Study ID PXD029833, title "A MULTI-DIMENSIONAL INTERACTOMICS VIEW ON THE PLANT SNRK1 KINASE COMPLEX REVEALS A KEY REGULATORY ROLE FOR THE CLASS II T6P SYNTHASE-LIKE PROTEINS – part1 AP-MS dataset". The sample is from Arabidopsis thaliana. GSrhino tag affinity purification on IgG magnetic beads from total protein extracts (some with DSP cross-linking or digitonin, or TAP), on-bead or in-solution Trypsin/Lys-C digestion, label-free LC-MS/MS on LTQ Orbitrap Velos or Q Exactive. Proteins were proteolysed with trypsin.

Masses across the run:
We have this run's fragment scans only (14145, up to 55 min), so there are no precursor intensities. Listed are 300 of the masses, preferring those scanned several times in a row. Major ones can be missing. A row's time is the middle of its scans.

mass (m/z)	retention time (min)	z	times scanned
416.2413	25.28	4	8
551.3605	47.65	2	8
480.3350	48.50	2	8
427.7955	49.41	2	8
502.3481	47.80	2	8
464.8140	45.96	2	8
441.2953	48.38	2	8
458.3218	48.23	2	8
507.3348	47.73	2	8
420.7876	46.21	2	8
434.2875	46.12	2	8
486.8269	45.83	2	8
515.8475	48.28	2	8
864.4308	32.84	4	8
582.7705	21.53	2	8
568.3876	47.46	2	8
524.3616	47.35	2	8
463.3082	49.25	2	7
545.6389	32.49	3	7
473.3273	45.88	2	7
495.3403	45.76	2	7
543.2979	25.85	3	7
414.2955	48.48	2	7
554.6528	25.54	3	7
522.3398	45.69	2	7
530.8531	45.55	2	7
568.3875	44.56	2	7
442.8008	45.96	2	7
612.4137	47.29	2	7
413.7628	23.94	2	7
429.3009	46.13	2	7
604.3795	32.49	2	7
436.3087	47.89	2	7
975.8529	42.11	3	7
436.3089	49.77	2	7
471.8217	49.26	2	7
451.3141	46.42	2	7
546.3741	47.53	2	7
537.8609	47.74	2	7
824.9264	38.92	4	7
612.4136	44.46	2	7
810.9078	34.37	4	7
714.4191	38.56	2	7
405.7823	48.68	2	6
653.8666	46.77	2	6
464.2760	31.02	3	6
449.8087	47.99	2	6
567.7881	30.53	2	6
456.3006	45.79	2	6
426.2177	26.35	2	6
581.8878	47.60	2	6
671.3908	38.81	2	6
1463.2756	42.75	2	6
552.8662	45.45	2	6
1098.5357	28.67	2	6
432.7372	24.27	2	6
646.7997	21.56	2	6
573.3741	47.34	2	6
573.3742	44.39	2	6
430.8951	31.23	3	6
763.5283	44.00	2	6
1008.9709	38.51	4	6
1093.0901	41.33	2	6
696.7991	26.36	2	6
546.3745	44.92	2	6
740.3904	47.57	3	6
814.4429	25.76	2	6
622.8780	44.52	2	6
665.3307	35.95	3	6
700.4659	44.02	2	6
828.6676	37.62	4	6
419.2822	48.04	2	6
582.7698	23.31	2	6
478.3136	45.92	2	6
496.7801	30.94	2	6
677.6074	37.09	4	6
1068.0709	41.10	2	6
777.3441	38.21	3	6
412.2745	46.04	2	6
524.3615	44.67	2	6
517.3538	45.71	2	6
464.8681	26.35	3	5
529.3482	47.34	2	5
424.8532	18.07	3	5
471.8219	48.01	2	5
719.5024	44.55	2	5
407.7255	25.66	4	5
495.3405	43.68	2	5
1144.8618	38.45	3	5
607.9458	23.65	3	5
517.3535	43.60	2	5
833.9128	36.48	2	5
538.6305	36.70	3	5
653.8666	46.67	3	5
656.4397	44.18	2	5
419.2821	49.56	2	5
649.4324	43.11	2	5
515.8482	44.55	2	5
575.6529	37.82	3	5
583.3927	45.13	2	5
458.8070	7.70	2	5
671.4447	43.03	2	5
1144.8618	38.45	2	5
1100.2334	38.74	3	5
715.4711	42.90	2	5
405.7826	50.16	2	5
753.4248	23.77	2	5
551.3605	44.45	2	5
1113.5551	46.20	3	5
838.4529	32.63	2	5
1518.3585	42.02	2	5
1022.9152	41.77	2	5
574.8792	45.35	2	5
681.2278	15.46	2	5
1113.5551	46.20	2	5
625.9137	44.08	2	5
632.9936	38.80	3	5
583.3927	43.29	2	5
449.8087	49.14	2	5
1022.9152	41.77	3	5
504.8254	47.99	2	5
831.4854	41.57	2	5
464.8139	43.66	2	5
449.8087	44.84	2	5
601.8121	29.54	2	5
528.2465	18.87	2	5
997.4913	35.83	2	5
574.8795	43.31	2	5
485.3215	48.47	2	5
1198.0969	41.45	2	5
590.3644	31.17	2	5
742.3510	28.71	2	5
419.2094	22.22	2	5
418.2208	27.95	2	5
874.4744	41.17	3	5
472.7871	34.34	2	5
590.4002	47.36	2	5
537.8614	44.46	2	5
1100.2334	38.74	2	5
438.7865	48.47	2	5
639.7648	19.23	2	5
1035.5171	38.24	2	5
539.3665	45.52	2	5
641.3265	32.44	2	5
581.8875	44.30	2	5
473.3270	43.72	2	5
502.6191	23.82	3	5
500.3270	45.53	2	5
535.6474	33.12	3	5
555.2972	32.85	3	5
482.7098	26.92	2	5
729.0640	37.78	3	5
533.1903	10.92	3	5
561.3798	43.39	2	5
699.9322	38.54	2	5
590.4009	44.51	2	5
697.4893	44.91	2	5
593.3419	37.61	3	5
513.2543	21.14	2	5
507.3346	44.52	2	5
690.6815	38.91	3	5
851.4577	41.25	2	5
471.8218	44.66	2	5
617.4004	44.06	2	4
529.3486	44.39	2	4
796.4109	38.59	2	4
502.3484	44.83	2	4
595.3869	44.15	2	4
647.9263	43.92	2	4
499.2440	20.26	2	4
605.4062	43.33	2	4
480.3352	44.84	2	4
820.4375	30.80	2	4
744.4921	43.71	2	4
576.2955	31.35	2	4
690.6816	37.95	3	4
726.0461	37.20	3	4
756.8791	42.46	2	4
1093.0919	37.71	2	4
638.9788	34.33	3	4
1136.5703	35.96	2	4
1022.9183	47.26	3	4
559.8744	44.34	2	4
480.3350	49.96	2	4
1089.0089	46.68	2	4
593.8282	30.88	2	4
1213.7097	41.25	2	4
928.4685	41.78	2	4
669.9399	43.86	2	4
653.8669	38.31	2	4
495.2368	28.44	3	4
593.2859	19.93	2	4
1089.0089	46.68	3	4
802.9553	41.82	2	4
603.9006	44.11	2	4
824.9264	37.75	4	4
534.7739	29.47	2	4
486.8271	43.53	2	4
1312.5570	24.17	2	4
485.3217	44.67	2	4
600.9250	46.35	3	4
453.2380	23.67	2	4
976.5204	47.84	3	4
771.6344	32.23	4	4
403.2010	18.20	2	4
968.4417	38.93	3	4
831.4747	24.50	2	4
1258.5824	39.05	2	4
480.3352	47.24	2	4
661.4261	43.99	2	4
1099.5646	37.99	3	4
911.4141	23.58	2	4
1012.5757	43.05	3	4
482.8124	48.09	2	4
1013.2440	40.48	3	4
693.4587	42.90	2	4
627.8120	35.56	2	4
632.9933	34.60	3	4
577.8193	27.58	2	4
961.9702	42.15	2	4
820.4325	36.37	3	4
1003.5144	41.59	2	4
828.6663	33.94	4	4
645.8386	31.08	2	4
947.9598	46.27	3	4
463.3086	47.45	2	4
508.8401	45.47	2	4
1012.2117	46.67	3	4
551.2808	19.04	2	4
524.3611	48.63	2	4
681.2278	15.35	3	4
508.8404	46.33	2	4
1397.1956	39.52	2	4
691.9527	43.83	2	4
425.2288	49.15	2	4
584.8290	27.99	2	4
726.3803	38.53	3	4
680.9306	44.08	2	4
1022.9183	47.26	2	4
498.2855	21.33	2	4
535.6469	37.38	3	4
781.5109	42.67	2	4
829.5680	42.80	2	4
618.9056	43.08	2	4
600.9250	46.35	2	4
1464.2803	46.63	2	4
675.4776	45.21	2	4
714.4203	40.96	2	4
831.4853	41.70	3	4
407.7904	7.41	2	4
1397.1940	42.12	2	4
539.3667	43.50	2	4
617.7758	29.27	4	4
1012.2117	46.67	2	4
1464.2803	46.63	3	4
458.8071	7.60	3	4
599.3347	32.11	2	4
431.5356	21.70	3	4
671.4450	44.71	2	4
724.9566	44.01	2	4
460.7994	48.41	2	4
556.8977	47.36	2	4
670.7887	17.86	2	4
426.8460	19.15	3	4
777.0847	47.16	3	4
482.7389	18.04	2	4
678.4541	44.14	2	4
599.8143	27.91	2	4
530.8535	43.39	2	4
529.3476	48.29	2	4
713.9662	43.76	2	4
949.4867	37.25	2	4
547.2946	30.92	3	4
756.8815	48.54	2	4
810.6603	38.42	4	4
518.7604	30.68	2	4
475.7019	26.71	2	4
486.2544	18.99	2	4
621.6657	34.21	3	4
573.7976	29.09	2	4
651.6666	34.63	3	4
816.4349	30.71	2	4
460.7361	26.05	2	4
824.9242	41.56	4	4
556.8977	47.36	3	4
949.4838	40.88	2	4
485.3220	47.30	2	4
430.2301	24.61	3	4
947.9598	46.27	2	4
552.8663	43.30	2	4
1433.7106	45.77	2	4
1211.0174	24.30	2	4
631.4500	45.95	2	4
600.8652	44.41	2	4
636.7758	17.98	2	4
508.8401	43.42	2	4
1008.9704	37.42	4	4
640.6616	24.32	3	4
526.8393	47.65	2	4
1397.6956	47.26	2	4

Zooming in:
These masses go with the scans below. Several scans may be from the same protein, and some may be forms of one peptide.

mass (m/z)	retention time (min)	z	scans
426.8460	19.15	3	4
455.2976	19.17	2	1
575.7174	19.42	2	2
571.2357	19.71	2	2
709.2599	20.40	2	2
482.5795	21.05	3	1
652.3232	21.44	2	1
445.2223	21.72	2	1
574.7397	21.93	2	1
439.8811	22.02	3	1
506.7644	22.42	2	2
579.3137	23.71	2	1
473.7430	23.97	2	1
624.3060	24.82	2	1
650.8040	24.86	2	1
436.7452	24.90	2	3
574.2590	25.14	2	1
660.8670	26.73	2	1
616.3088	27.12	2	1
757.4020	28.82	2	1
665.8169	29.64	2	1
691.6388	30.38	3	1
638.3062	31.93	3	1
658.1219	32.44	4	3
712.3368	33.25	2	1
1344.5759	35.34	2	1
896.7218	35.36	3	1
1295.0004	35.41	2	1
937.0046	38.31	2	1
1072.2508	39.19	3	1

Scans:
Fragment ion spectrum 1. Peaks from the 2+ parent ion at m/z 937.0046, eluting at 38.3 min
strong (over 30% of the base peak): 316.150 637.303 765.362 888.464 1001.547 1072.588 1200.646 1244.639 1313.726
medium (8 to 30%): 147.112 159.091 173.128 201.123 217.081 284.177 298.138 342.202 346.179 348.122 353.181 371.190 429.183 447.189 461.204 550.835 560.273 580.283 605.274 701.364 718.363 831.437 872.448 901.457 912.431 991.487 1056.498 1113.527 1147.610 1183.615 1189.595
Matched peaks: [(147.112, "y1"), (605.274, "y5"), (718.363, "y6"), (831.437, "y7"), (888.464, "y8"), (1001.547, "y9"), (1072.588, "y10"), (1200.646, "y11"), (1313.726, "y12"), (316.150, "b3"), (447.189, "b4"), (560.273, "b5"), (872.448, "b8"), (1183.615, "y11-NH3"), (298.138, "b3-H2O"), (429.183, "b4-H2O"), (217.081, "int. DT"), (342.202, "int. LLD"), (346.179, "int. TMI"), (348.122, "int. DTM"), (461.204, "int. DTMI")]
Candidate: VDTMIIQAIGLLDDLDK
ID confidence: very strong
From: Probable nucleolar protein 5-2 (NOP5-2, Q9MAB3) (or a close relative)

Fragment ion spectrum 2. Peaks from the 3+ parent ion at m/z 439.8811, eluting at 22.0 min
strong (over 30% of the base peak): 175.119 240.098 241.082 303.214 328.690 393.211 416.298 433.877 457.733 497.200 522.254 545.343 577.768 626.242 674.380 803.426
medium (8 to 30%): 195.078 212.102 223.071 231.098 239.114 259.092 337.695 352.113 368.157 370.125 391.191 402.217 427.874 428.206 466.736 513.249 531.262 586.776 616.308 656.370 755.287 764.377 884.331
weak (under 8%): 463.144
Matched peaks: [(175.119, "y1"), (303.214, "y2"), (416.298, "y3"), (545.343, "y4"), (674.380, "y5"), (337.695, "y5²⁺"), (803.426, "y6"), (402.217, "y6²⁺"), (466.736, "y7²⁺"), (531.262, "y8²⁺"), (656.370, "y5-H2O"), (328.690, "y5-H2O²⁺"), (393.211, "y6-H2O²⁺"), (457.733, "y7-H2O²⁺"), (522.254, "y8-H2O²⁺"), (586.776, "y9-NH3²⁺"), (239.114, "b2-H2O"), (240.098, "b2-NH3"), (368.157, "b3-H2O"), (497.200, "b4-H2O"), (626.242, "b5-H2O"), (755.287, "b6-H2O"), (884.331, "b7-H2O"), (433.877, "precursor-H2O³⁺"), (231.098, "int. EE-CO"), (241.082, "int. EE-H2O"), (259.092, "int. EE")]
Candidate: QQEEEEELKR
ID confidence: very strong
From: U1-type domain-containing protein (At3g05760, A0A384LKV1)

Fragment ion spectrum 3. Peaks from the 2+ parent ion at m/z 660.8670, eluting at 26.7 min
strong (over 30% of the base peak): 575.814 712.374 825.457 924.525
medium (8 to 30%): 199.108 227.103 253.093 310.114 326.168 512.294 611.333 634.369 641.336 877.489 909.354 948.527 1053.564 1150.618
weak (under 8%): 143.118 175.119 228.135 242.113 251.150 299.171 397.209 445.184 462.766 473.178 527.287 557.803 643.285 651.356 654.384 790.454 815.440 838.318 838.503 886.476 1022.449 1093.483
Matched peaks: [(175.119, "y1"), (512.294, "y4"), (641.336, "y5"), (712.374, "y6"), (825.457, "y7"), (924.525, "y8"), (462.766, "y8²⁺"), (1053.564, "y9"), (527.287, "y9²⁺"), (1150.618, "y10"), (575.814, "y10²⁺"), (611.333, "y11²⁺"), (397.209, "b4"), (143.118, "a2"), (199.108, "int. PE-CO"), (227.103, "int. PE"), (326.168, "int. PEV")]
Candidate: VAPEVIAEHTVR
ID confidence: very strong
From: Fructose-bisphosphate aldolase 6, cytosolic (FBA6, Q9SJQ9)

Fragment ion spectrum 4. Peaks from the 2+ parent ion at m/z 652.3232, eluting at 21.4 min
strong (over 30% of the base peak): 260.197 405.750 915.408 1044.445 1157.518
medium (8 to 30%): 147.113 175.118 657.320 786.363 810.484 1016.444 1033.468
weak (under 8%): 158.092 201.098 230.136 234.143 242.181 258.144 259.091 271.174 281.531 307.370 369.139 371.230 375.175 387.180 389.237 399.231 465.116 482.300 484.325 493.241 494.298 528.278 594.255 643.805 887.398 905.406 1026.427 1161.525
Matched peaks: [(147.113, "y1"), (260.197, "y2"), (389.237, "y3"), (905.406, "y7"), (1033.468, "y8"), (1161.525, "y9"), (271.174, "b2"), (399.231, "b3"), (528.278, "b4"), (657.320, "b5"), (786.363, "b6"), (915.408, "b7"), (1044.445, "b8"), (1157.518, "b9"), (371.230, "y3-H2O"), (887.398, "y7-H2O"), (1016.444, "y8-NH3"), (1026.427, "b8-H2O"), (643.805, "precursor-NH3²⁺"), (259.091, "int. EE")]
Candidate: K(me)QQEEEEELK
ID confidence: strong
From: U1-type domain-containing protein (At3g05760, A0A384LKV1)

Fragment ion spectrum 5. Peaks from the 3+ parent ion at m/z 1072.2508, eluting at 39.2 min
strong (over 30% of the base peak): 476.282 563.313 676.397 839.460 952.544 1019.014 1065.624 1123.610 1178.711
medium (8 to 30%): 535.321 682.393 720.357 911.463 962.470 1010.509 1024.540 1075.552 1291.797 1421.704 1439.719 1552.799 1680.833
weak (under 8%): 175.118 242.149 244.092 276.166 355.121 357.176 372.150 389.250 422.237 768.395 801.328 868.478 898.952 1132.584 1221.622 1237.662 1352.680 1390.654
Matched peaks: [(175.118, "y1"), (276.166, "y2"), (389.250, "y3"), (476.282, "y4"), (563.313, "y5"), (676.397, "y6"), (839.460, "y7"), (952.544, "y8"), (1065.624, "y9"), (1178.711, "y10"), (1291.797, "y11"), (535.321, "b5"), (682.393, "b6"), (911.463, "b8"), (1024.540, "b9"), (1123.610, "b10"), (1237.662, "b11"), (1352.680, "b12"), (1439.719, "b13"), (1552.799, "b14"), (1421.704, "b13-H2O"), (242.149, "int. LQ"), (244.092, "int. QD"), (357.176, "int. LQD"), (372.150, "int. QDQ"), (422.237, "int. PPQV")]
Candidate: LPPQVFDNLVNDSLQDQLLLLYLSSITR
ID confidence: strong
Alternatives: PLPQVFDNLVNDSLQDQLLLLYLSSITR - very weak
The order of two neighbouring residues is in doubt.
From: Eukaryotic translation initiation factor 3 subunit F (TIF3F1, O04202)

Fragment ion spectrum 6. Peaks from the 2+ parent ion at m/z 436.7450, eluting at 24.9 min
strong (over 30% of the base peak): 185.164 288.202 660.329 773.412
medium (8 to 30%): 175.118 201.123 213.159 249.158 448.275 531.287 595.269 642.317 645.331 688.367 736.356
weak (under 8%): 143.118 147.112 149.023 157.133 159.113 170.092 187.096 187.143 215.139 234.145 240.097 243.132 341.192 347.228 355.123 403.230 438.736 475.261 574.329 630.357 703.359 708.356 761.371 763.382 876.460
Matched peaks: [(175.118, "y1"), (288.202, "y2"), (403.230, "y3"), (531.287, "y4"), (660.329, "y5"), (773.412, "y6"), (213.159, "b2"), (642.317, "y5-H2O"), (185.164, "a2"), (215.139, "int. LE-CO"), (243.132, "int. LE")]
Candidate: VLEQDIR
ID confidence: strong
From: Zinc finger CCCH domain-containing protein 25 (At2g29580, Q9ZW36)

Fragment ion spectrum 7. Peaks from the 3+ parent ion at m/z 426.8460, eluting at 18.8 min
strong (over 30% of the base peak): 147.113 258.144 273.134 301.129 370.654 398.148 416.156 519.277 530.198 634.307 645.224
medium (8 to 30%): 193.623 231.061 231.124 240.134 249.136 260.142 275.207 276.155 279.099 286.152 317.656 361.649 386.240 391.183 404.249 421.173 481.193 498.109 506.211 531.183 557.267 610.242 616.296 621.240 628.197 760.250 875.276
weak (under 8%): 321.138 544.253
Matched peaks: [(147.113, "y1"), (275.207, "y2"), (404.249, "y3"), (519.277, "y4"), (260.142, "y4²⁺"), (634.307, "y5"), (317.656, "y5²⁺"), (301.129, "b2"), (416.156, "b3"), (530.198, "b4"), (645.224, "b5"), (760.250, "b6"), (875.276, "b7"), (386.240, "y3-H2O"), (193.623, "y3-H2O²⁺"), (616.296, "y5-H2O"), (481.193, "y8-NH3²⁺"), (398.148, "b3-H2O"), (628.197, "b5-NH3"), (273.134, "a2"), (421.173, "precursor-NH3³⁺"), (231.061, "int. DD"), (240.134, "int. EK-H2O"), (258.144, "int. EK"), (279.099, "int. YD")]
Candidate: HYDNDDDEKK
ID confidence: very strong
From: Uncharacterized protein (AXX17_At3g31880, A0A178VBF3)

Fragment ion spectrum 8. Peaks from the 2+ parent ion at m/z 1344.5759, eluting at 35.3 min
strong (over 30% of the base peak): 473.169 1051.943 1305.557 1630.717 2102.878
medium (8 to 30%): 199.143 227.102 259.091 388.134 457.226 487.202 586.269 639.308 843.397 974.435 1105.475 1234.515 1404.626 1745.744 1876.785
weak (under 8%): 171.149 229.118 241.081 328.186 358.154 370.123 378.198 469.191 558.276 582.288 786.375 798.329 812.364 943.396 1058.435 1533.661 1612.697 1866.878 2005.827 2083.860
Matched peaks: [(378.198, "y4"), (582.288, "y6"), (639.308, "y7"), (786.375, "y8"), (843.397, "y9"), (974.435, "y10"), (1105.475, "y11"), (1234.515, "y12"), (1305.557, "y13"), (1404.626, "y14"), (1533.661, "y15"), (1630.717, "y16"), (1745.744, "y17"), (1876.785, "y18"), (2005.827, "y19"), (2102.878, "y20"), (1051.943, "y20²⁺"), (199.143, "b2"), (328.186, "b3"), (457.226, "b4"), (586.269, "b5"), (812.364, "b7"), (943.396, "b8"), (1058.435, "b9"), (1612.697, "y16-H2O"), (171.149, "a2"), (558.276, "a5"), (227.102, "int. EP"), (229.118, "int. VE"), (241.081, "int. EE-H2O"), (259.091, "int. EE"), (370.123, "int. EEE-H2O"), (388.134, "int. EEE"), (473.169, "int. PEMD"), (487.202, "int. VEEE")]
Candidate: VVEEEPEMDPEVAEMMGFGGFGSSK
ID confidence: very strong
From: U1-type domain-containing protein (At3g05760, A0A384LKV1)

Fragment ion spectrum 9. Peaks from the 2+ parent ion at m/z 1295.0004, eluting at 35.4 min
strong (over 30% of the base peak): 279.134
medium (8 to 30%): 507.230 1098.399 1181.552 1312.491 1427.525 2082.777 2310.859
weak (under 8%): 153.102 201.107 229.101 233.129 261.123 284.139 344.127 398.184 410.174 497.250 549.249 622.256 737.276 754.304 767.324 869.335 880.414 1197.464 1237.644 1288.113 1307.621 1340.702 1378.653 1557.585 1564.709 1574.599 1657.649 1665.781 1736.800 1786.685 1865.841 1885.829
Matched peaks: [(279.134, "y2"), (410.174, "y3"), (507.230, "y4"), (622.256, "y5"), (261.123, "b2"), (754.304, "b6"), (869.335, "b7"), (1098.399, "b9"), (1197.464, "b10"), (1312.491, "b11"), (1427.525, "b12"), (1574.599, "b13"), (2082.777, "b17"), (2310.859, "b19"), (737.276, "b6-NH3"), (1557.585, "b13-NH3"), (1657.649, "b14-H2O"), (1786.685, "b15-H2O"), (233.129, "a2"), (201.107, "int. PM-CO"), (229.101, "int. PM"), (344.127, "int. DPM")]
Candidate: PYYTNDDNDVDDFTEYDPMPY
ID confidence: very strong
From: Uncharacterized protein (AXX17_At3g31880, A0A178VBF3)

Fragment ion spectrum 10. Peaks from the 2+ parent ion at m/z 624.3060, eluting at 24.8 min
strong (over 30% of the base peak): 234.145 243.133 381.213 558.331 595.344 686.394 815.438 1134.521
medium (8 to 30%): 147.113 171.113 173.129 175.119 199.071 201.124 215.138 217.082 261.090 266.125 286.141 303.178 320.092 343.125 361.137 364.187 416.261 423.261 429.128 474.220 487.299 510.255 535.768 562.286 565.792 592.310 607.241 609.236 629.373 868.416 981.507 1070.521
Matched peaks: [(175.119, "y1"), (303.178, "y2"), (416.261, "y3"), (487.299, "y4"), (558.331, "y5"), (629.373, "y6"), (686.394, "y7"), (815.438, "y8"), (1134.521, "y11"), (171.113, "b2"), (286.141, "b3"), (1070.521, "y11-CH4SO"), (592.310, "precursor-CH4SO²⁺"), (320.092, "int. GDM(ox)")]
Candidate: IGDM(ox)EGAAAIQR
ID confidence: very strong
From: Nucleic acid-binding protein (MGN6.19, F4JXC2)

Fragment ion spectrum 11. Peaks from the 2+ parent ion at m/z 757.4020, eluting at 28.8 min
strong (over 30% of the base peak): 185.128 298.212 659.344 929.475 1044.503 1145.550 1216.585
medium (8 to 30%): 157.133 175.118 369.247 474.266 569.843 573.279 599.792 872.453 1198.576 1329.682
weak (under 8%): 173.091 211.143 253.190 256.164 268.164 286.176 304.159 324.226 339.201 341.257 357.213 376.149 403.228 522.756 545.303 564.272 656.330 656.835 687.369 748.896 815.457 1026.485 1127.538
Matched peaks: [(175.118, "y1"), (304.159, "y2"), (403.228, "y3"), (474.266, "y4"), (545.303, "y5"), (659.344, "y6"), (872.453, "y8"), (929.475, "y9"), (1044.503, "y10"), (522.756, "y10²⁺"), (1145.550, "y11"), (573.279, "y11²⁺"), (1216.585, "y12"), (1329.682, "y13"), (185.128, "b2"), (298.212, "b3"), (369.247, "b4"), (1026.485, "y10-H2O"), (1127.538, "y11-H2O"), (564.272, "y11-H2O²⁺"), (1198.576, "y12-H2O"), (599.792, "y12-H2O²⁺"), (656.330, "y13-H2O²⁺"), (157.133, "a2"), (173.091, "int. AT"), (268.164, "int. LAT-H2O"), (286.176, "int. LAT"), (656.835, "y13-H2O²⁺+i")]
Candidate: ALLATN(deam)GNVNAAVER
ID confidence: very strong
From: Ubiquitin domain-containing protein DSK2a (DSK2A, Q9SII9) (or a close relative)

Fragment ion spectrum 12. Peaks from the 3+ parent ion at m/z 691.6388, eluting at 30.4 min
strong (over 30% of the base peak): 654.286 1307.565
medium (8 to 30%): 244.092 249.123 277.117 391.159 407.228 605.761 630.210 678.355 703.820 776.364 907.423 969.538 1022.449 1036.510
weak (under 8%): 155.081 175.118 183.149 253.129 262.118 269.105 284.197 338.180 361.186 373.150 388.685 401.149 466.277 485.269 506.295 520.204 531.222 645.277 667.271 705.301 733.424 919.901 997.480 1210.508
Matched peaks: [(175.118, "y1"), (338.180, "y2"), (466.277, "y3"), (678.355, "y5"), (907.423, "y7"), (1022.449, "y8"), (1210.508, "y10"), (605.761, "y10²⁺"), (1307.565, "y11"), (654.286, "y11²⁺"), (703.820, "y12²⁺"), (277.117, "b2"), (520.204, "b4"), (667.271, "b5"), (388.685, "y6-NH3²⁺"), (645.277, "y11-H2O²⁺"), (249.123, "a2"), (155.081, "int. PG"), (244.092, "int. EN"), (262.118, "int. NF"), (361.186, "int. NFV"), (373.150, "int. ENF-H2O"), (391.159, "int. ENF"), (401.149, "int. PGMD")]
Candidate: FEENFVPGMDNDPDKYR
ID confidence: very strong
From: hypothetical protein (AT9943_LOCUS5020, A0A7G2E4G7)

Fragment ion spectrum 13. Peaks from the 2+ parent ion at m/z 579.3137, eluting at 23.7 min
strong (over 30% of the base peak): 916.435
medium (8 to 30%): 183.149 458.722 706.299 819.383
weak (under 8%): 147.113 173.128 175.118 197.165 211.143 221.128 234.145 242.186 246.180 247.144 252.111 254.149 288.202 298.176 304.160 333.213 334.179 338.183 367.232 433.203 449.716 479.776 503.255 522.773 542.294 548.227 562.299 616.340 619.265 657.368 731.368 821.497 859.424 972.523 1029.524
Matched peaks: [(175.118, "y1"), (304.160, "y2"), (433.203, "y3"), (548.227, "y4"), (619.265, "y5"), (706.299, "y6"), (819.383, "y7"), (916.435, "y8"), (458.722, "y8²⁺"), (522.773, "y9²⁺"), (242.186, "b2"), (449.716, "y8-H2O²⁺"), (183.149, "int. PL-CO"), (211.143, "int. PL"), (298.176, "int. PLS")]
Candidate: LKPLSADEER
ID confidence: very strong
From: Cyclin-H1-1 (CYCH1-1, Q8W5S1)

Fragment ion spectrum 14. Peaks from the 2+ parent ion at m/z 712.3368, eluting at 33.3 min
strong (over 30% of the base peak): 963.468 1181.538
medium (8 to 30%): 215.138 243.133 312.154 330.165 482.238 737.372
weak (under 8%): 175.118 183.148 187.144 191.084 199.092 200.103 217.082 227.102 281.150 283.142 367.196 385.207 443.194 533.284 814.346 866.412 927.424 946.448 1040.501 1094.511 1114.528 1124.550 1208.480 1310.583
Matched peaks: [(175.118, "y1"), (533.284, "y4"), (737.372, "y6"), (866.412, "y7"), (963.468, "y8"), (482.238, "y8²⁺"), (1094.511, "y9"), (1181.538, "y10"), (1310.583, "y11"), (243.133, "b2"), (330.165, "b3"), (946.448, "y8-NH3"), (312.154, "b3-H2O"), (443.194, "b4-H2O"), (215.138, "a2"), (217.082, "int. ES"), (227.102, "int. PE")]
Candidate: IESMPEGFNMLR
ID confidence: very strong
From: Ubiquitin domain-containing protein DSK2a (DSK2A, Q9SII9) (or a close relative)

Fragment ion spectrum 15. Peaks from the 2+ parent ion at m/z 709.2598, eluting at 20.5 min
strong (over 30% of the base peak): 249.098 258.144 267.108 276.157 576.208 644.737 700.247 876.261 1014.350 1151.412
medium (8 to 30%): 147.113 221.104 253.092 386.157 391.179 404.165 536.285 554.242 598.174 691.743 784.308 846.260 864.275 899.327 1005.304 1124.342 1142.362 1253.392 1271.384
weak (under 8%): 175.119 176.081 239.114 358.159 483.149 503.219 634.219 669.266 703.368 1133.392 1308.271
Matched peaks: [(147.113, "y1"), (276.157, "y2"), (391.179, "y3"), (554.242, "y4"), (669.266, "y5"), (784.308, "y6"), (899.327, "y7"), (1014.350, "y8"), (1151.412, "y9"), (576.208, "y9²⁺"), (644.737, "y10²⁺"), (267.108, "b2"), (404.165, "b3"), (634.219, "b5"), (864.275, "b7"), (1142.362, "b9"), (1271.384, "b10"), (258.144, "y2-H2O"), (1133.392, "y9-H2O"), (249.098, "b2-H2O"), (386.157, "b3-H2O"), (846.260, "b7-H2O"), (1124.342, "b9-H2O"), (1253.392, "b10-H2O"), (239.114, "a2"), (700.247, "precursor-H2O²⁺"), (253.092, "int. HD"), (483.149, "int. HDDD")]
Candidate: EHHDDDDYDEK
ID confidence: very strong
From: Uncharacterized protein (AXX17_At3g31880, A0A178VBF3)

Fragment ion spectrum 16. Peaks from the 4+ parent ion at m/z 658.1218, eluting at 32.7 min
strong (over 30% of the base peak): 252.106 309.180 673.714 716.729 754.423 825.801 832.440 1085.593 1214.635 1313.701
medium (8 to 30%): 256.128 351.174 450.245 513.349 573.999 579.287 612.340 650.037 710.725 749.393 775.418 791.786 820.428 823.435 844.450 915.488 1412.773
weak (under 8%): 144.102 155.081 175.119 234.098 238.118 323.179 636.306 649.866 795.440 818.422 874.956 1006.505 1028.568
Matched peaks: none made
Candidate: no reliable match

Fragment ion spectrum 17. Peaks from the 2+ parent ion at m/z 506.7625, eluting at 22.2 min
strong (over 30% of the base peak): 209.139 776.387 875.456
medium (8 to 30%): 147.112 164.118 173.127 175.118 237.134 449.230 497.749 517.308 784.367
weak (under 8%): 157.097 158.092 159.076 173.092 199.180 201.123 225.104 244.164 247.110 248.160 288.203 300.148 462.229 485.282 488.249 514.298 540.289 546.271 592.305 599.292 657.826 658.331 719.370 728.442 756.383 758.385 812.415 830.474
Matched peaks: [(175.118, "y1"), (517.308, "y4"), (719.370, "y6"), (776.387, "y7"), (875.456, "y8"), (237.134, "b2"), (158.092, "y1-NH3"), (209.139, "a2"), (157.097, "int. VG")]
Candidate: HVGSDLTQR
ID confidence: strong
From: Probable mitochondrial-processing peptidase subunit beta, mitochondrial (MPPbeta, Q42290)

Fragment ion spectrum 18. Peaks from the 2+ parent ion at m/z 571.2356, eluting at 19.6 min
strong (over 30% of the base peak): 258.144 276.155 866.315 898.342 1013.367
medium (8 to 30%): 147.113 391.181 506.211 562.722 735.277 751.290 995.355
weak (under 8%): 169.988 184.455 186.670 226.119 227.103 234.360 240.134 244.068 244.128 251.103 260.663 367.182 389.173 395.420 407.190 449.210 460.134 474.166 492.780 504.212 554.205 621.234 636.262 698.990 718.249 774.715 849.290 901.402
Matched peaks: [(147.113, "y1"), (276.155, "y2"), (391.181, "y3"), (506.211, "y4"), (621.234, "y5"), (735.277, "y6"), (898.342, "y7"), (1013.367, "y8"), (244.128, "b2"), (407.190, "b3"), (636.262, "b5"), (751.290, "b6"), (866.315, "b7"), (995.355, "b8"), (258.144, "y2-H2O"), (718.249, "y6-NH3"), (226.119, "b2-H2O"), (227.103, "b2-NH3"), (504.212, "b4-NH3"), (849.290, "b7-NH3"), (562.722, "precursor-NH3²⁺")]
Candidate: KDYNDDDEK
ID confidence: very strong
From: Uncharacterized protein (AXX17_At3g31880, A0A178VBF3)

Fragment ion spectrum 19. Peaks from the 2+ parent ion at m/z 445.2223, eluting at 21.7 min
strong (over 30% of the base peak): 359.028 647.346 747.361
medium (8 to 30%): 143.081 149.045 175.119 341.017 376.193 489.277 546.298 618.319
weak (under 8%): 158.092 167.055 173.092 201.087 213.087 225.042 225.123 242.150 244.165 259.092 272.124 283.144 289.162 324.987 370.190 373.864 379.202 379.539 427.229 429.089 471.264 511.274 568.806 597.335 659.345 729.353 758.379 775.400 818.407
Matched peaks: [(175.119, "y1"), (289.162, "y2"), (376.193, "y3"), (489.277, "y4"), (618.319, "y5"), (747.361, "y6"), (818.407, "y7"), (143.081, "b2"), (272.124, "b3"), (158.092, "y1-NH3"), (471.264, "y4-H2O"), (729.353, "y6-H2O")]
Candidate: AAEELSNR
ID confidence: very strong
From: Zinc finger CCCH domain-containing protein 25 (At2g29580, Q9ZW36)

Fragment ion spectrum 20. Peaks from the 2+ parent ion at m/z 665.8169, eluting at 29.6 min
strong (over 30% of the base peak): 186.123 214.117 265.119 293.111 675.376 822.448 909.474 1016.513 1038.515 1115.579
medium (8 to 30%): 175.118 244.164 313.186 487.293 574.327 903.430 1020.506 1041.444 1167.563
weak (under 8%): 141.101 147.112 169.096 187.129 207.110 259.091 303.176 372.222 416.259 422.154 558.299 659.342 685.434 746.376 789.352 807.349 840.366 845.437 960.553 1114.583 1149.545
Matched peaks: [(175.118, "y1"), (303.176, "y2"), (416.259, "y3"), (487.293, "y4"), (574.327, "y5"), (675.376, "y6"), (822.448, "y7"), (909.474, "y8"), (1038.515, "y9"), (1167.563, "y10"), (293.111, "b2"), (422.154, "b3"), (1020.506, "y9-H2O"), (1149.545, "y10-H2O"), (265.119, "a2"), (259.091, "int. EE"), (313.186, "int. ALQ")]
Candidate: YEESFTSALQR
ID confidence: very strong
From: Enhancer of mRNA-decapping protein 4 (VCS, Q9LTT8) (or a close relative)

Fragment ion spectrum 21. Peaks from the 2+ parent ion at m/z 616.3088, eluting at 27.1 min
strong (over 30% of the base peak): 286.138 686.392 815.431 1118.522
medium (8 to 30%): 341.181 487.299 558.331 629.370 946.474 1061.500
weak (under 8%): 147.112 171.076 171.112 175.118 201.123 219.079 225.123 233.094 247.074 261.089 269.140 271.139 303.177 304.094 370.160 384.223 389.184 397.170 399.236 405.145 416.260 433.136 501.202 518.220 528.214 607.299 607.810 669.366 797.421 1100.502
Compared with scan 10, the neutral mass is about 15.99 Da lighter. The peaks in common include scan 10's y1, y2, y3, y4, y5, y6, y7 and y8. Shifted by that mass: scan 10's y11 to 1118.522.
Matched peaks: [(175.118, "y1"), (303.177, "y2"), (416.260, "y3"), (487.299, "y4"), (558.331, "y5"), (629.370, "y6"), (686.392, "y7"), (815.431, "y8"), (946.474, "y9"), (1061.500, "y10"), (1118.522, "y11"), (171.112, "b2"), (286.138, "b3"), (399.236, "y3-NH3"), (669.366, "y7-NH3"), (797.421, "y8-H2O"), (1100.502, "y11-H2O"), (528.214, "b5-H2O"), (607.299, "precursor-H2O²⁺"), (219.079, "int. DM-CO"), (233.094, "int. ME-CO"), (247.074, "int. DM"), (261.089, "int. ME"), (271.139, "int. GAAA"), (304.094, "int. GDM"), (384.223, "int. AAIQ"), (433.136, "int. GDME")]
Candidate: IGDMEGAAAIQR
ID confidence: very strong
From: Nucleic acid-binding protein (MGN6.19, F4JXC2)

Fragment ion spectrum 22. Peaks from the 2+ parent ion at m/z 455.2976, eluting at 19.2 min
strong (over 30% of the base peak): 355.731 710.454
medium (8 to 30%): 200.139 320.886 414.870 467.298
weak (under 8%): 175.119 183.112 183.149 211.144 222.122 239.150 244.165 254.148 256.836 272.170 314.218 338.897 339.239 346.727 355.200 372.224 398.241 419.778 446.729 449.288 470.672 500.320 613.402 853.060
Matched peaks: [(244.165, "y2"), (372.224, "y3"), (500.320, "y4"), (613.402, "y5"), (710.454, "y6"), (355.731, "y6²⁺"), (419.778, "y7²⁺"), (200.139, "b2"), (355.200, "y3-NH3"), (183.112, "b2-NH3"), (183.149, "int. PL-CO"), (211.144, "int. PL"), (339.239, "int. KPL"), (467.298, "int. PLKQ")]
Candidate: AKPLKQPK
ID confidence: very strong
From: F9L1.21 protein (At1g15270, Q9XI42)

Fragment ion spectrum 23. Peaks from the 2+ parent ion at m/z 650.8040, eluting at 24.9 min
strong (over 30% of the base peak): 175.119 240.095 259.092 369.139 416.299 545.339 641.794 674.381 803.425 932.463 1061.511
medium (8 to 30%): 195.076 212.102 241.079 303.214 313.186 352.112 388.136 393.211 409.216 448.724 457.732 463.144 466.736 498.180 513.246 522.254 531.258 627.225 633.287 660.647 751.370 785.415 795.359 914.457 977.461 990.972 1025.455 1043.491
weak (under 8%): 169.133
Relative to scan 2, the neutral mass is about 17.03 Da lighter. Recurring here: that scan's y1, y2, y3, y4, y5, y6, y7²⁺ and y8²⁺.
Matched peaks: [(175.119, "y1"), (303.214, "y2"), (416.299, "y3"), (545.339, "y4"), (674.381, "y5"), (803.425, "y6"), (932.463, "y7"), (466.736, "y7²⁺"), (1061.511, "y8"), (531.258, "y8²⁺"), (240.095, "b2"), (369.139, "b3"), (498.180, "b4"), (627.225, "b5"), (785.415, "y6-H2O"), (393.211, "y6-H2O²⁺"), (914.457, "y7-H2O"), (457.732, "y7-H2O²⁺"), (1043.491, "y8-H2O"), (522.254, "y8-H2O²⁺"), (352.112, "b3-NH3"), (212.102, "a2"), (641.794, "precursor-H2O²⁺"), (241.079, "int. EE-H2O"), (259.092, "int. EE"), (388.136, "int. EEE")]
Candidate: (pyro)-QQEEEEELKR
ID confidence: very strong
From: U1-type domain-containing protein (At3g05760, A0A384LKV1)

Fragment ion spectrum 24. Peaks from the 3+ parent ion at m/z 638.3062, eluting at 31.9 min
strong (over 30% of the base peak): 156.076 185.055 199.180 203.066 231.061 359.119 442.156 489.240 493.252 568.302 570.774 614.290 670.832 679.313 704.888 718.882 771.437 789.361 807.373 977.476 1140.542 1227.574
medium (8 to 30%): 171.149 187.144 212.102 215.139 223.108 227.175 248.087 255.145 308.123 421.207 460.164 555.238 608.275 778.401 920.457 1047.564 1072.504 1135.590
Matched peaks: [(156.076, "y1"), (255.145, "y2"), (493.252, "y4"), (608.275, "y5"), (679.313, "y6"), (807.373, "y7"), (920.457, "y8"), (977.476, "y9"), (489.240, "y9²⁺"), (1140.542, "y10"), (570.774, "y10²⁺"), (1227.574, "y11"), (614.290, "y11²⁺"), (670.832, "y12²⁺"), (231.061, "b2"), (359.119, "b3"), (460.164, "b4"), (789.361, "y7-H2O"), (442.156, "b4-H2O"), (555.238, "b5-H2O"), (203.066, "a2"), (187.144, "int. TL-CO"), (199.180, "int. LL-CO"), (215.139, "int. TL"), (227.175, "int. LL"), (308.123, "int. SYG"), (421.207, "int. LSYG")]
Candidate: DDQTLLSYGLQADHTVH
ID confidence: very strong
From: Ubiquitin domain-containing protein DSK2a (DSK2A, Q9SII9)

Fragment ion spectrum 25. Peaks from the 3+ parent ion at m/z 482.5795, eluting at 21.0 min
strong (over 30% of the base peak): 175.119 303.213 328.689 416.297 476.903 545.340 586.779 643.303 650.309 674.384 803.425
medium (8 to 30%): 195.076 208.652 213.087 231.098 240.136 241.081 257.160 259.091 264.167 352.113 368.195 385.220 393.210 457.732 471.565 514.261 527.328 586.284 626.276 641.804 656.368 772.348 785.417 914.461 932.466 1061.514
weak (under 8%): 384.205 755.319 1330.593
Against scan 2, this peptide measures about 128.10 Da heavier. Shared peaks include scan 2's y1, y2, y3, y4, y5 and y6.
Matched peaks: [(175.119, "y1"), (303.213, "y2"), (416.297, "y3"), (208.652, "y3²⁺"), (545.340, "y4"), (674.384, "y5"), (803.425, "y6"), (932.466, "y7"), (1061.514, "y8"), (257.160, "b2"), (385.220, "b3"), (514.261, "b4"), (643.303, "b5"), (772.348, "b6"), (527.328, "y4-H2O"), (264.167, "y4-H2O²⁺"), (656.368, "y5-H2O"), (328.689, "y5-H2O²⁺"), (785.417, "y6-H2O"), (393.210, "y6-H2O²⁺"), (914.461, "y7-H2O"), (457.732, "y7-H2O²⁺"), (586.284, "y9-H2O²⁺"), (586.779, "y9-NH3²⁺"), (650.309, "y10-H2O²⁺"), (240.136, "b2-NH3"), (368.195, "b3-NH3"), (626.276, "b5-NH3"), (755.319, "b6-NH3"), (476.903, "precursor-NH3³⁺"), (231.098, "int. EE-CO"), (241.081, "int. EE-H2O"), (259.091, "int. EE")]
Candidate: KQQEEEEELKR
ID confidence: very strong
From: U1-type domain-containing protein (At3g05760, A0A384LKV1)

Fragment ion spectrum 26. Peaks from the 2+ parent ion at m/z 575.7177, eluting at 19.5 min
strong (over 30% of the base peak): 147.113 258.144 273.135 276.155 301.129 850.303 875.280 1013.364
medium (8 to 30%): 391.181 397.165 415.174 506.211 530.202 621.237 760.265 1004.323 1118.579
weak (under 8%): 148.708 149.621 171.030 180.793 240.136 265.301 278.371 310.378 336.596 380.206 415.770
Matched peaks: [(147.113, "y1"), (276.155, "y2"), (391.181, "y3"), (506.211, "y4"), (621.237, "y5"), (850.303, "y7"), (1013.364, "y8"), (301.129, "b2"), (415.174, "b3"), (530.202, "b4"), (760.265, "b6"), (875.280, "b7"), (1004.323, "b8"), (258.144, "y2-H2O"), (397.165, "b3-H2O"), (273.135, "a2")]
Candidate: HYNDDDDEK
ID confidence: strong
From: Uncharacterized protein (AXX17_At3g31880, A0A178VBF3)

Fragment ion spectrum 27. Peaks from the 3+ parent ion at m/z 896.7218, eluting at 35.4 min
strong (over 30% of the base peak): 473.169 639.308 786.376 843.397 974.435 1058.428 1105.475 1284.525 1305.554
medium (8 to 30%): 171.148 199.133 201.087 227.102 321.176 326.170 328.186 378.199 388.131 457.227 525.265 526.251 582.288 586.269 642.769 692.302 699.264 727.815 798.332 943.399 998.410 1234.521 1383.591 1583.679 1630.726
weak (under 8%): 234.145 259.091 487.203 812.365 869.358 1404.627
Same neutral mass as scan 8, in a different charge state and at about the same time. Shared peaks include scan 8's y8, y9, y10, y11, y12, y13, y14 and y16.
Matched peaks: [(234.145, "y2"), (321.176, "y3"), (378.199, "y4"), (525.265, "y5"), (582.288, "y6"), (639.308, "y7"), (786.376, "y8"), (843.397, "y9"), (974.435, "y10"), (1105.475, "y11"), (1234.521, "y12"), (1305.554, "y13"), (1404.627, "y14"), (1630.726, "y16"), (328.186, "b3"), (457.227, "b4"), (586.269, "b5"), (812.365, "b7"), (943.399, "b8"), (1058.428, "b9"), (1284.525, "b11"), (1383.591, "b12"), (1583.679, "b14"), (171.148, "a2"), (201.087, "int. AE"), (227.102, "int. EP"), (259.091, "int. EE"), (326.170, "int. PEV"), (388.131, "int. EEE"), (473.169, "int. PEMD"), (487.203, "int. VEEE"), (526.251, "int. PEVAE"), (699.264, "int. PEMDPE")]
Candidate: VVEEEPEMDPEVAEMMGFGGFGSSK
ID confidence: very strong
From: U1-type domain-containing protein (At3g05760, A0A384LKV1)

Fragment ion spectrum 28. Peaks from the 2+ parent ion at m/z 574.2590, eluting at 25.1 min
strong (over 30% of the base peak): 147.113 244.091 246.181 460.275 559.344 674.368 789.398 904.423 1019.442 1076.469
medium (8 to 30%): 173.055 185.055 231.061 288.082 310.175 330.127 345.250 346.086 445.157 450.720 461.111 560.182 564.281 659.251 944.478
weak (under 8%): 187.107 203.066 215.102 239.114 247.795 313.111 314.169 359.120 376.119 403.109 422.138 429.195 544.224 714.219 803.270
Matched peaks: [(147.113, "y1"), (246.181, "y2"), (345.250, "y3"), (460.275, "y4"), (559.344, "y5"), (674.368, "y6"), (789.398, "y7"), (904.423, "y8"), (1019.442, "y9"), (1076.469, "y10"), (244.091, "b3"), (359.120, "b4"), (803.270, "b8"), (173.055, "int. GD"), (187.107, "int. DV-CO"), (203.066, "int. DD-CO"), (215.102, "int. DV"), (231.061, "int. DD"), (288.082, "int. GDD"), (314.169, "int. VDV"), (330.127, "int. DDV"), (346.086, "int. DDD"), (403.109, "int. GDDD"), (429.195, "int. DVDV"), (445.157, "int. DDDV"), (461.111, "int. DDDD")]
Candidate: AGDDDDVDVVK
ID confidence: very strong
From: Ubiquitin carboxyl-terminal hydrolase 26 (AT9943_LOCUS13164, A0A7G2ESJ4)

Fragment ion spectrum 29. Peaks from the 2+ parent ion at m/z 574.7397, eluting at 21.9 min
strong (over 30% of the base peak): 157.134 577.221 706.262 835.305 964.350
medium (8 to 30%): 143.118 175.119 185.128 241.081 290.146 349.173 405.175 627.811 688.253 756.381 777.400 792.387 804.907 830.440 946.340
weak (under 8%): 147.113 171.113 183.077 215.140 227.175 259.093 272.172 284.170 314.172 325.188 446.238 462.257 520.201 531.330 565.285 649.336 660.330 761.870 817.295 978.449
Matched peaks: [(175.119, "y1"), (290.146, "y2"), (405.175, "y3"), (520.201, "y4"), (577.221, "y5"), (706.262, "y6"), (835.305, "y7"), (964.350, "y8"), (185.128, "b2"), (314.172, "b3"), (688.253, "y6-H2O"), (817.295, "y7-H2O"), (946.340, "y8-H2O"), (157.134, "a2"), (241.081, "int. EE-H2O"), (259.093, "int. EE")]
Candidate: AIEEEGDDDR
ID confidence: very strong
From: Ubiquitin carboxyl-terminal hydrolase 26 (AT9943_LOCUS13164, A0A7G2ESJ4)

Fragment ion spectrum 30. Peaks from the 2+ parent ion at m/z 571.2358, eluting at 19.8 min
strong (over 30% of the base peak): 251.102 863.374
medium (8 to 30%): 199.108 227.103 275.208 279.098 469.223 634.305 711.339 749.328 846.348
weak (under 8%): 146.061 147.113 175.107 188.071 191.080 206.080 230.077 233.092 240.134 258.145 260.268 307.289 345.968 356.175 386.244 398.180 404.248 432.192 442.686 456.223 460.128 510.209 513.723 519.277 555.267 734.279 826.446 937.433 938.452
Matched peaks: [(147.113, "y1"), (275.208, "y2"), (404.248, "y3"), (519.277, "y4"), (634.305, "y5"), (749.328, "y6"), (863.374, "y7"), (432.192, "y7²⁺"), (513.723, "y8²⁺"), (279.098, "b2"), (386.244, "y3-H2O"), (846.348, "y7-NH3"), (251.102, "a2"), (230.077, "int. ND"), (240.134, "int. EK-H2O"), (258.145, "int. EK"), (460.128, "int. NDDD")]
Candidate: DYNDDDEKK
ID confidence: very strong
From: Uncharacterized protein (AXX17_At3g31880, A0A178VBF3)

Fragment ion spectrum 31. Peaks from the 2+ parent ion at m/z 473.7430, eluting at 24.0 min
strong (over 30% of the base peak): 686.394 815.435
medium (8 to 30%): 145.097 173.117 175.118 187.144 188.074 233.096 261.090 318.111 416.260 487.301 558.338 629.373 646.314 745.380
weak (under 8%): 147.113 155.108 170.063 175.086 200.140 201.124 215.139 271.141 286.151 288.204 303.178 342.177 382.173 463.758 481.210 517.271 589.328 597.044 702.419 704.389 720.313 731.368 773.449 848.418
Relative to scan 21, this peptide measures about 285.13 Da lighter. Shared peaks include scan 21's y1, y2, y3, y4, y5, y6, y7 and y8.
Matched peaks: [(175.118, "y1"), (303.178, "y2"), (416.260, "y3"), (487.301, "y4"), (558.338, "y5"), (629.373, "y6"), (686.394, "y7"), (815.435, "y8"), (261.090, "b2"), (318.111, "b3"), (286.151, "y2-NH3"), (233.096, "a2"), (271.141, "int. GAAA")]
Candidate: MEGAAAIQR
ID confidence: very strong
From: Nucleic acid-binding protein (MGN6.19, F4JXC2)

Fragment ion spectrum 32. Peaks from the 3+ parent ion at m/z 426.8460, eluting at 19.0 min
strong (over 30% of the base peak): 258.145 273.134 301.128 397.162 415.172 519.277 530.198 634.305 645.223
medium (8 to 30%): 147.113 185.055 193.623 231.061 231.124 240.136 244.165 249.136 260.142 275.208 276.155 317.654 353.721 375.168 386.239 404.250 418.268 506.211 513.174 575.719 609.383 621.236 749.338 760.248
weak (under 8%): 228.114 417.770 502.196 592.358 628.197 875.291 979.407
Relative to scan 26, the neutral mass is about 128.10 Da heavier. Recurring here: that scan's b2, b3, b4, b6 and y1. Shifted by that mass: scan 26's y2 to 404.250 (y3 here), y3 to 519.277 (y4 here), y4 to 634.305 (y5 here), y5 to 749.338 (y6 here).
Matched peaks: [(147.113, "y1"), (275.208, "y2"), (404.250, "y3"), (519.277, "y4"), (260.142, "y4²⁺"), (634.305, "y5"), (317.654, "y5²⁺"), (749.338, "y6"), (375.168, "y6²⁺"), (301.128, "b2"), (415.172, "b3"), (530.198, "b4"), (645.223, "b5"), (760.248, "b6"), (386.239, "y3-H2O"), (193.623, "y3-H2O²⁺"), (397.162, "b3-H2O"), (513.174, "b4-NH3"), (628.197, "b5-NH3"), (273.134, "a2"), (231.061, "int. DD"), (240.136, "int. EK-H2O"), (258.145, "int. EK")]
Candidate: HYNDDDDEKK
ID confidence: very strong
From: Uncharacterized protein (AXX17_At3g31880, A0A178VBF3)

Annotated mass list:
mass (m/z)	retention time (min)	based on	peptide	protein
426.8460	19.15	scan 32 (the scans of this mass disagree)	HYNDDDDEKK	Uncharacterized protein (A0A178VBF3)
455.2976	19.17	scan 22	AKPLKQPK	F9L1.21 protein (Q9XI42)
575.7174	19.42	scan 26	HYNDDDDEK	Uncharacterized protein (A0A178VBF3)
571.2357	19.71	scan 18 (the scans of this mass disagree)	KDYNDDDEK	Uncharacterized protein (A0A178VBF3)
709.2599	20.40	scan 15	EHHDDDDYDEK	Uncharacterized protein (A0A178VBF3)
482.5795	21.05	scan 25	KQQEEEEELKR	U1-type domain-containing protein (A0A384LKV1)
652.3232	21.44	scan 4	K(me)QQEEEEELK	U1-type domain-containing protein (A0A384LKV1)
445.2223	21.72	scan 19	AAEELSNR	At2g29580
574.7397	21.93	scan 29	AIEEEGDDDR	Ubiquitin carboxyl-terminal hydrolase 26 (A0A7G2ESJ4)
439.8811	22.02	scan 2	QQEEEEELKR	U1-type domain-containing protein (A0A384LKV1)
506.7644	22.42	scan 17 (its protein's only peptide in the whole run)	HVGSDLTQR	MPPbeta (rests on one peptide)
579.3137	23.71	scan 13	LKPLSADEER	CYCH1-1
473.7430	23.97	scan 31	MEGAAAIQR	MGN6.19
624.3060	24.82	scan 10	IGDM(ox)EGAAAIQR	MGN6.19
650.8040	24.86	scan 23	(pyro)-QQEEEEELKR	U1-type domain-containing protein (A0A384LKV1)
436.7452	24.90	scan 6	VLEQDIR	At2g29580
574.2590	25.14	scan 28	AGDDDDVDVVK	Ubiquitin carboxyl-terminal hydrolase 26 (A0A7G2ESJ4)
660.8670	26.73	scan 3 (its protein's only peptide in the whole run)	VAPEVIAEHTVR	FBA6 (rests on one peptide)
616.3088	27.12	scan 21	IGDMEGAAAIQR	MGN6.19
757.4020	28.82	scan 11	ALLATN(deam)GNVNAAVER	DSK2A (or a close relative)
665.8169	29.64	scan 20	YEESFTSALQR	VCS (or a close relative)
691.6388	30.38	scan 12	FEENFVPGMDNDPDKYR	hypothetical protein (A0A7G2E4G7)
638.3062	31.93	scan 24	DDQTLLSYGLQADHTVH	DSK2A
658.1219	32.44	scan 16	unknown	-
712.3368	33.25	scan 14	IESMPEGFNMLR	DSK2A (or a close relative)
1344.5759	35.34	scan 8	VVEEEPEMDPEVAEMMGFGGFGSSK	U1-type domain-containing protein (A0A384LKV1)
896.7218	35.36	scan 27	VVEEEPEMDPEVAEMMGFGGFGSSK	U1-type domain-containing protein (A0A384LKV1)
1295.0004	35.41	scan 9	PYYTNDDNDVDDFTEYDPMPY	Uncharacterized protein (A0A178VBF3)
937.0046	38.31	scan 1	VDTMIIQAIGLLDDLDK	NOP5-2 (or a close relative)
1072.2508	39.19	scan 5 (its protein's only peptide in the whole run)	LPPQVFDNLVNDSLQDQLLLLYLSSITR	TIF3F1 (rests on one peptide)

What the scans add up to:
- Scans 2, 4, 8, 23, 25 and 27: 4 peptides of U1-type domain-containing protein (At3g05760, A0A384LKV1). These scans cover residues 152-162 and 176-200 of its 202 residues.
- Scans 6 and 19: 2 peptides of Zinc finger CCCH domain-containing protein 25 (At2g29580, Q9ZW36). These scans cover residues 239-245 and 279-286 of its 483 residues.
- Scans 7, 9, 15, 18, 26, 30 and 32: 7 peptides of Uncharacterized protein (AXX17_At3g31880, A0A178VBF3). These scans cover residues 2-22, 195-205, 210-219, 223-232 and 279-288 of its 312 residues.
- Scans 10, 21 and 31: 2 peptides of Nucleic acid-binding protein (MGN6.19, F4JXC2). These scans cover residues 332-343 of its 351 residues.
- Scans 11, 14 and 24: 3 peptides of Ubiquitin domain-containing protein DSK2a (DSK2A, Q9SII9). These scans cover residues 69-85, 242-253 and 517-531 of its 538 residues. 2 of the peptides could also come from a close relative.
- Scans 28 and 29: 2 peptides of Ubiquitin carboxyl-terminal hydrolase 26 (AT9943_LOCUS13164, A0A7G2ESJ4). These scans cover residues 201-211 and 499-508 of its 1658 residues.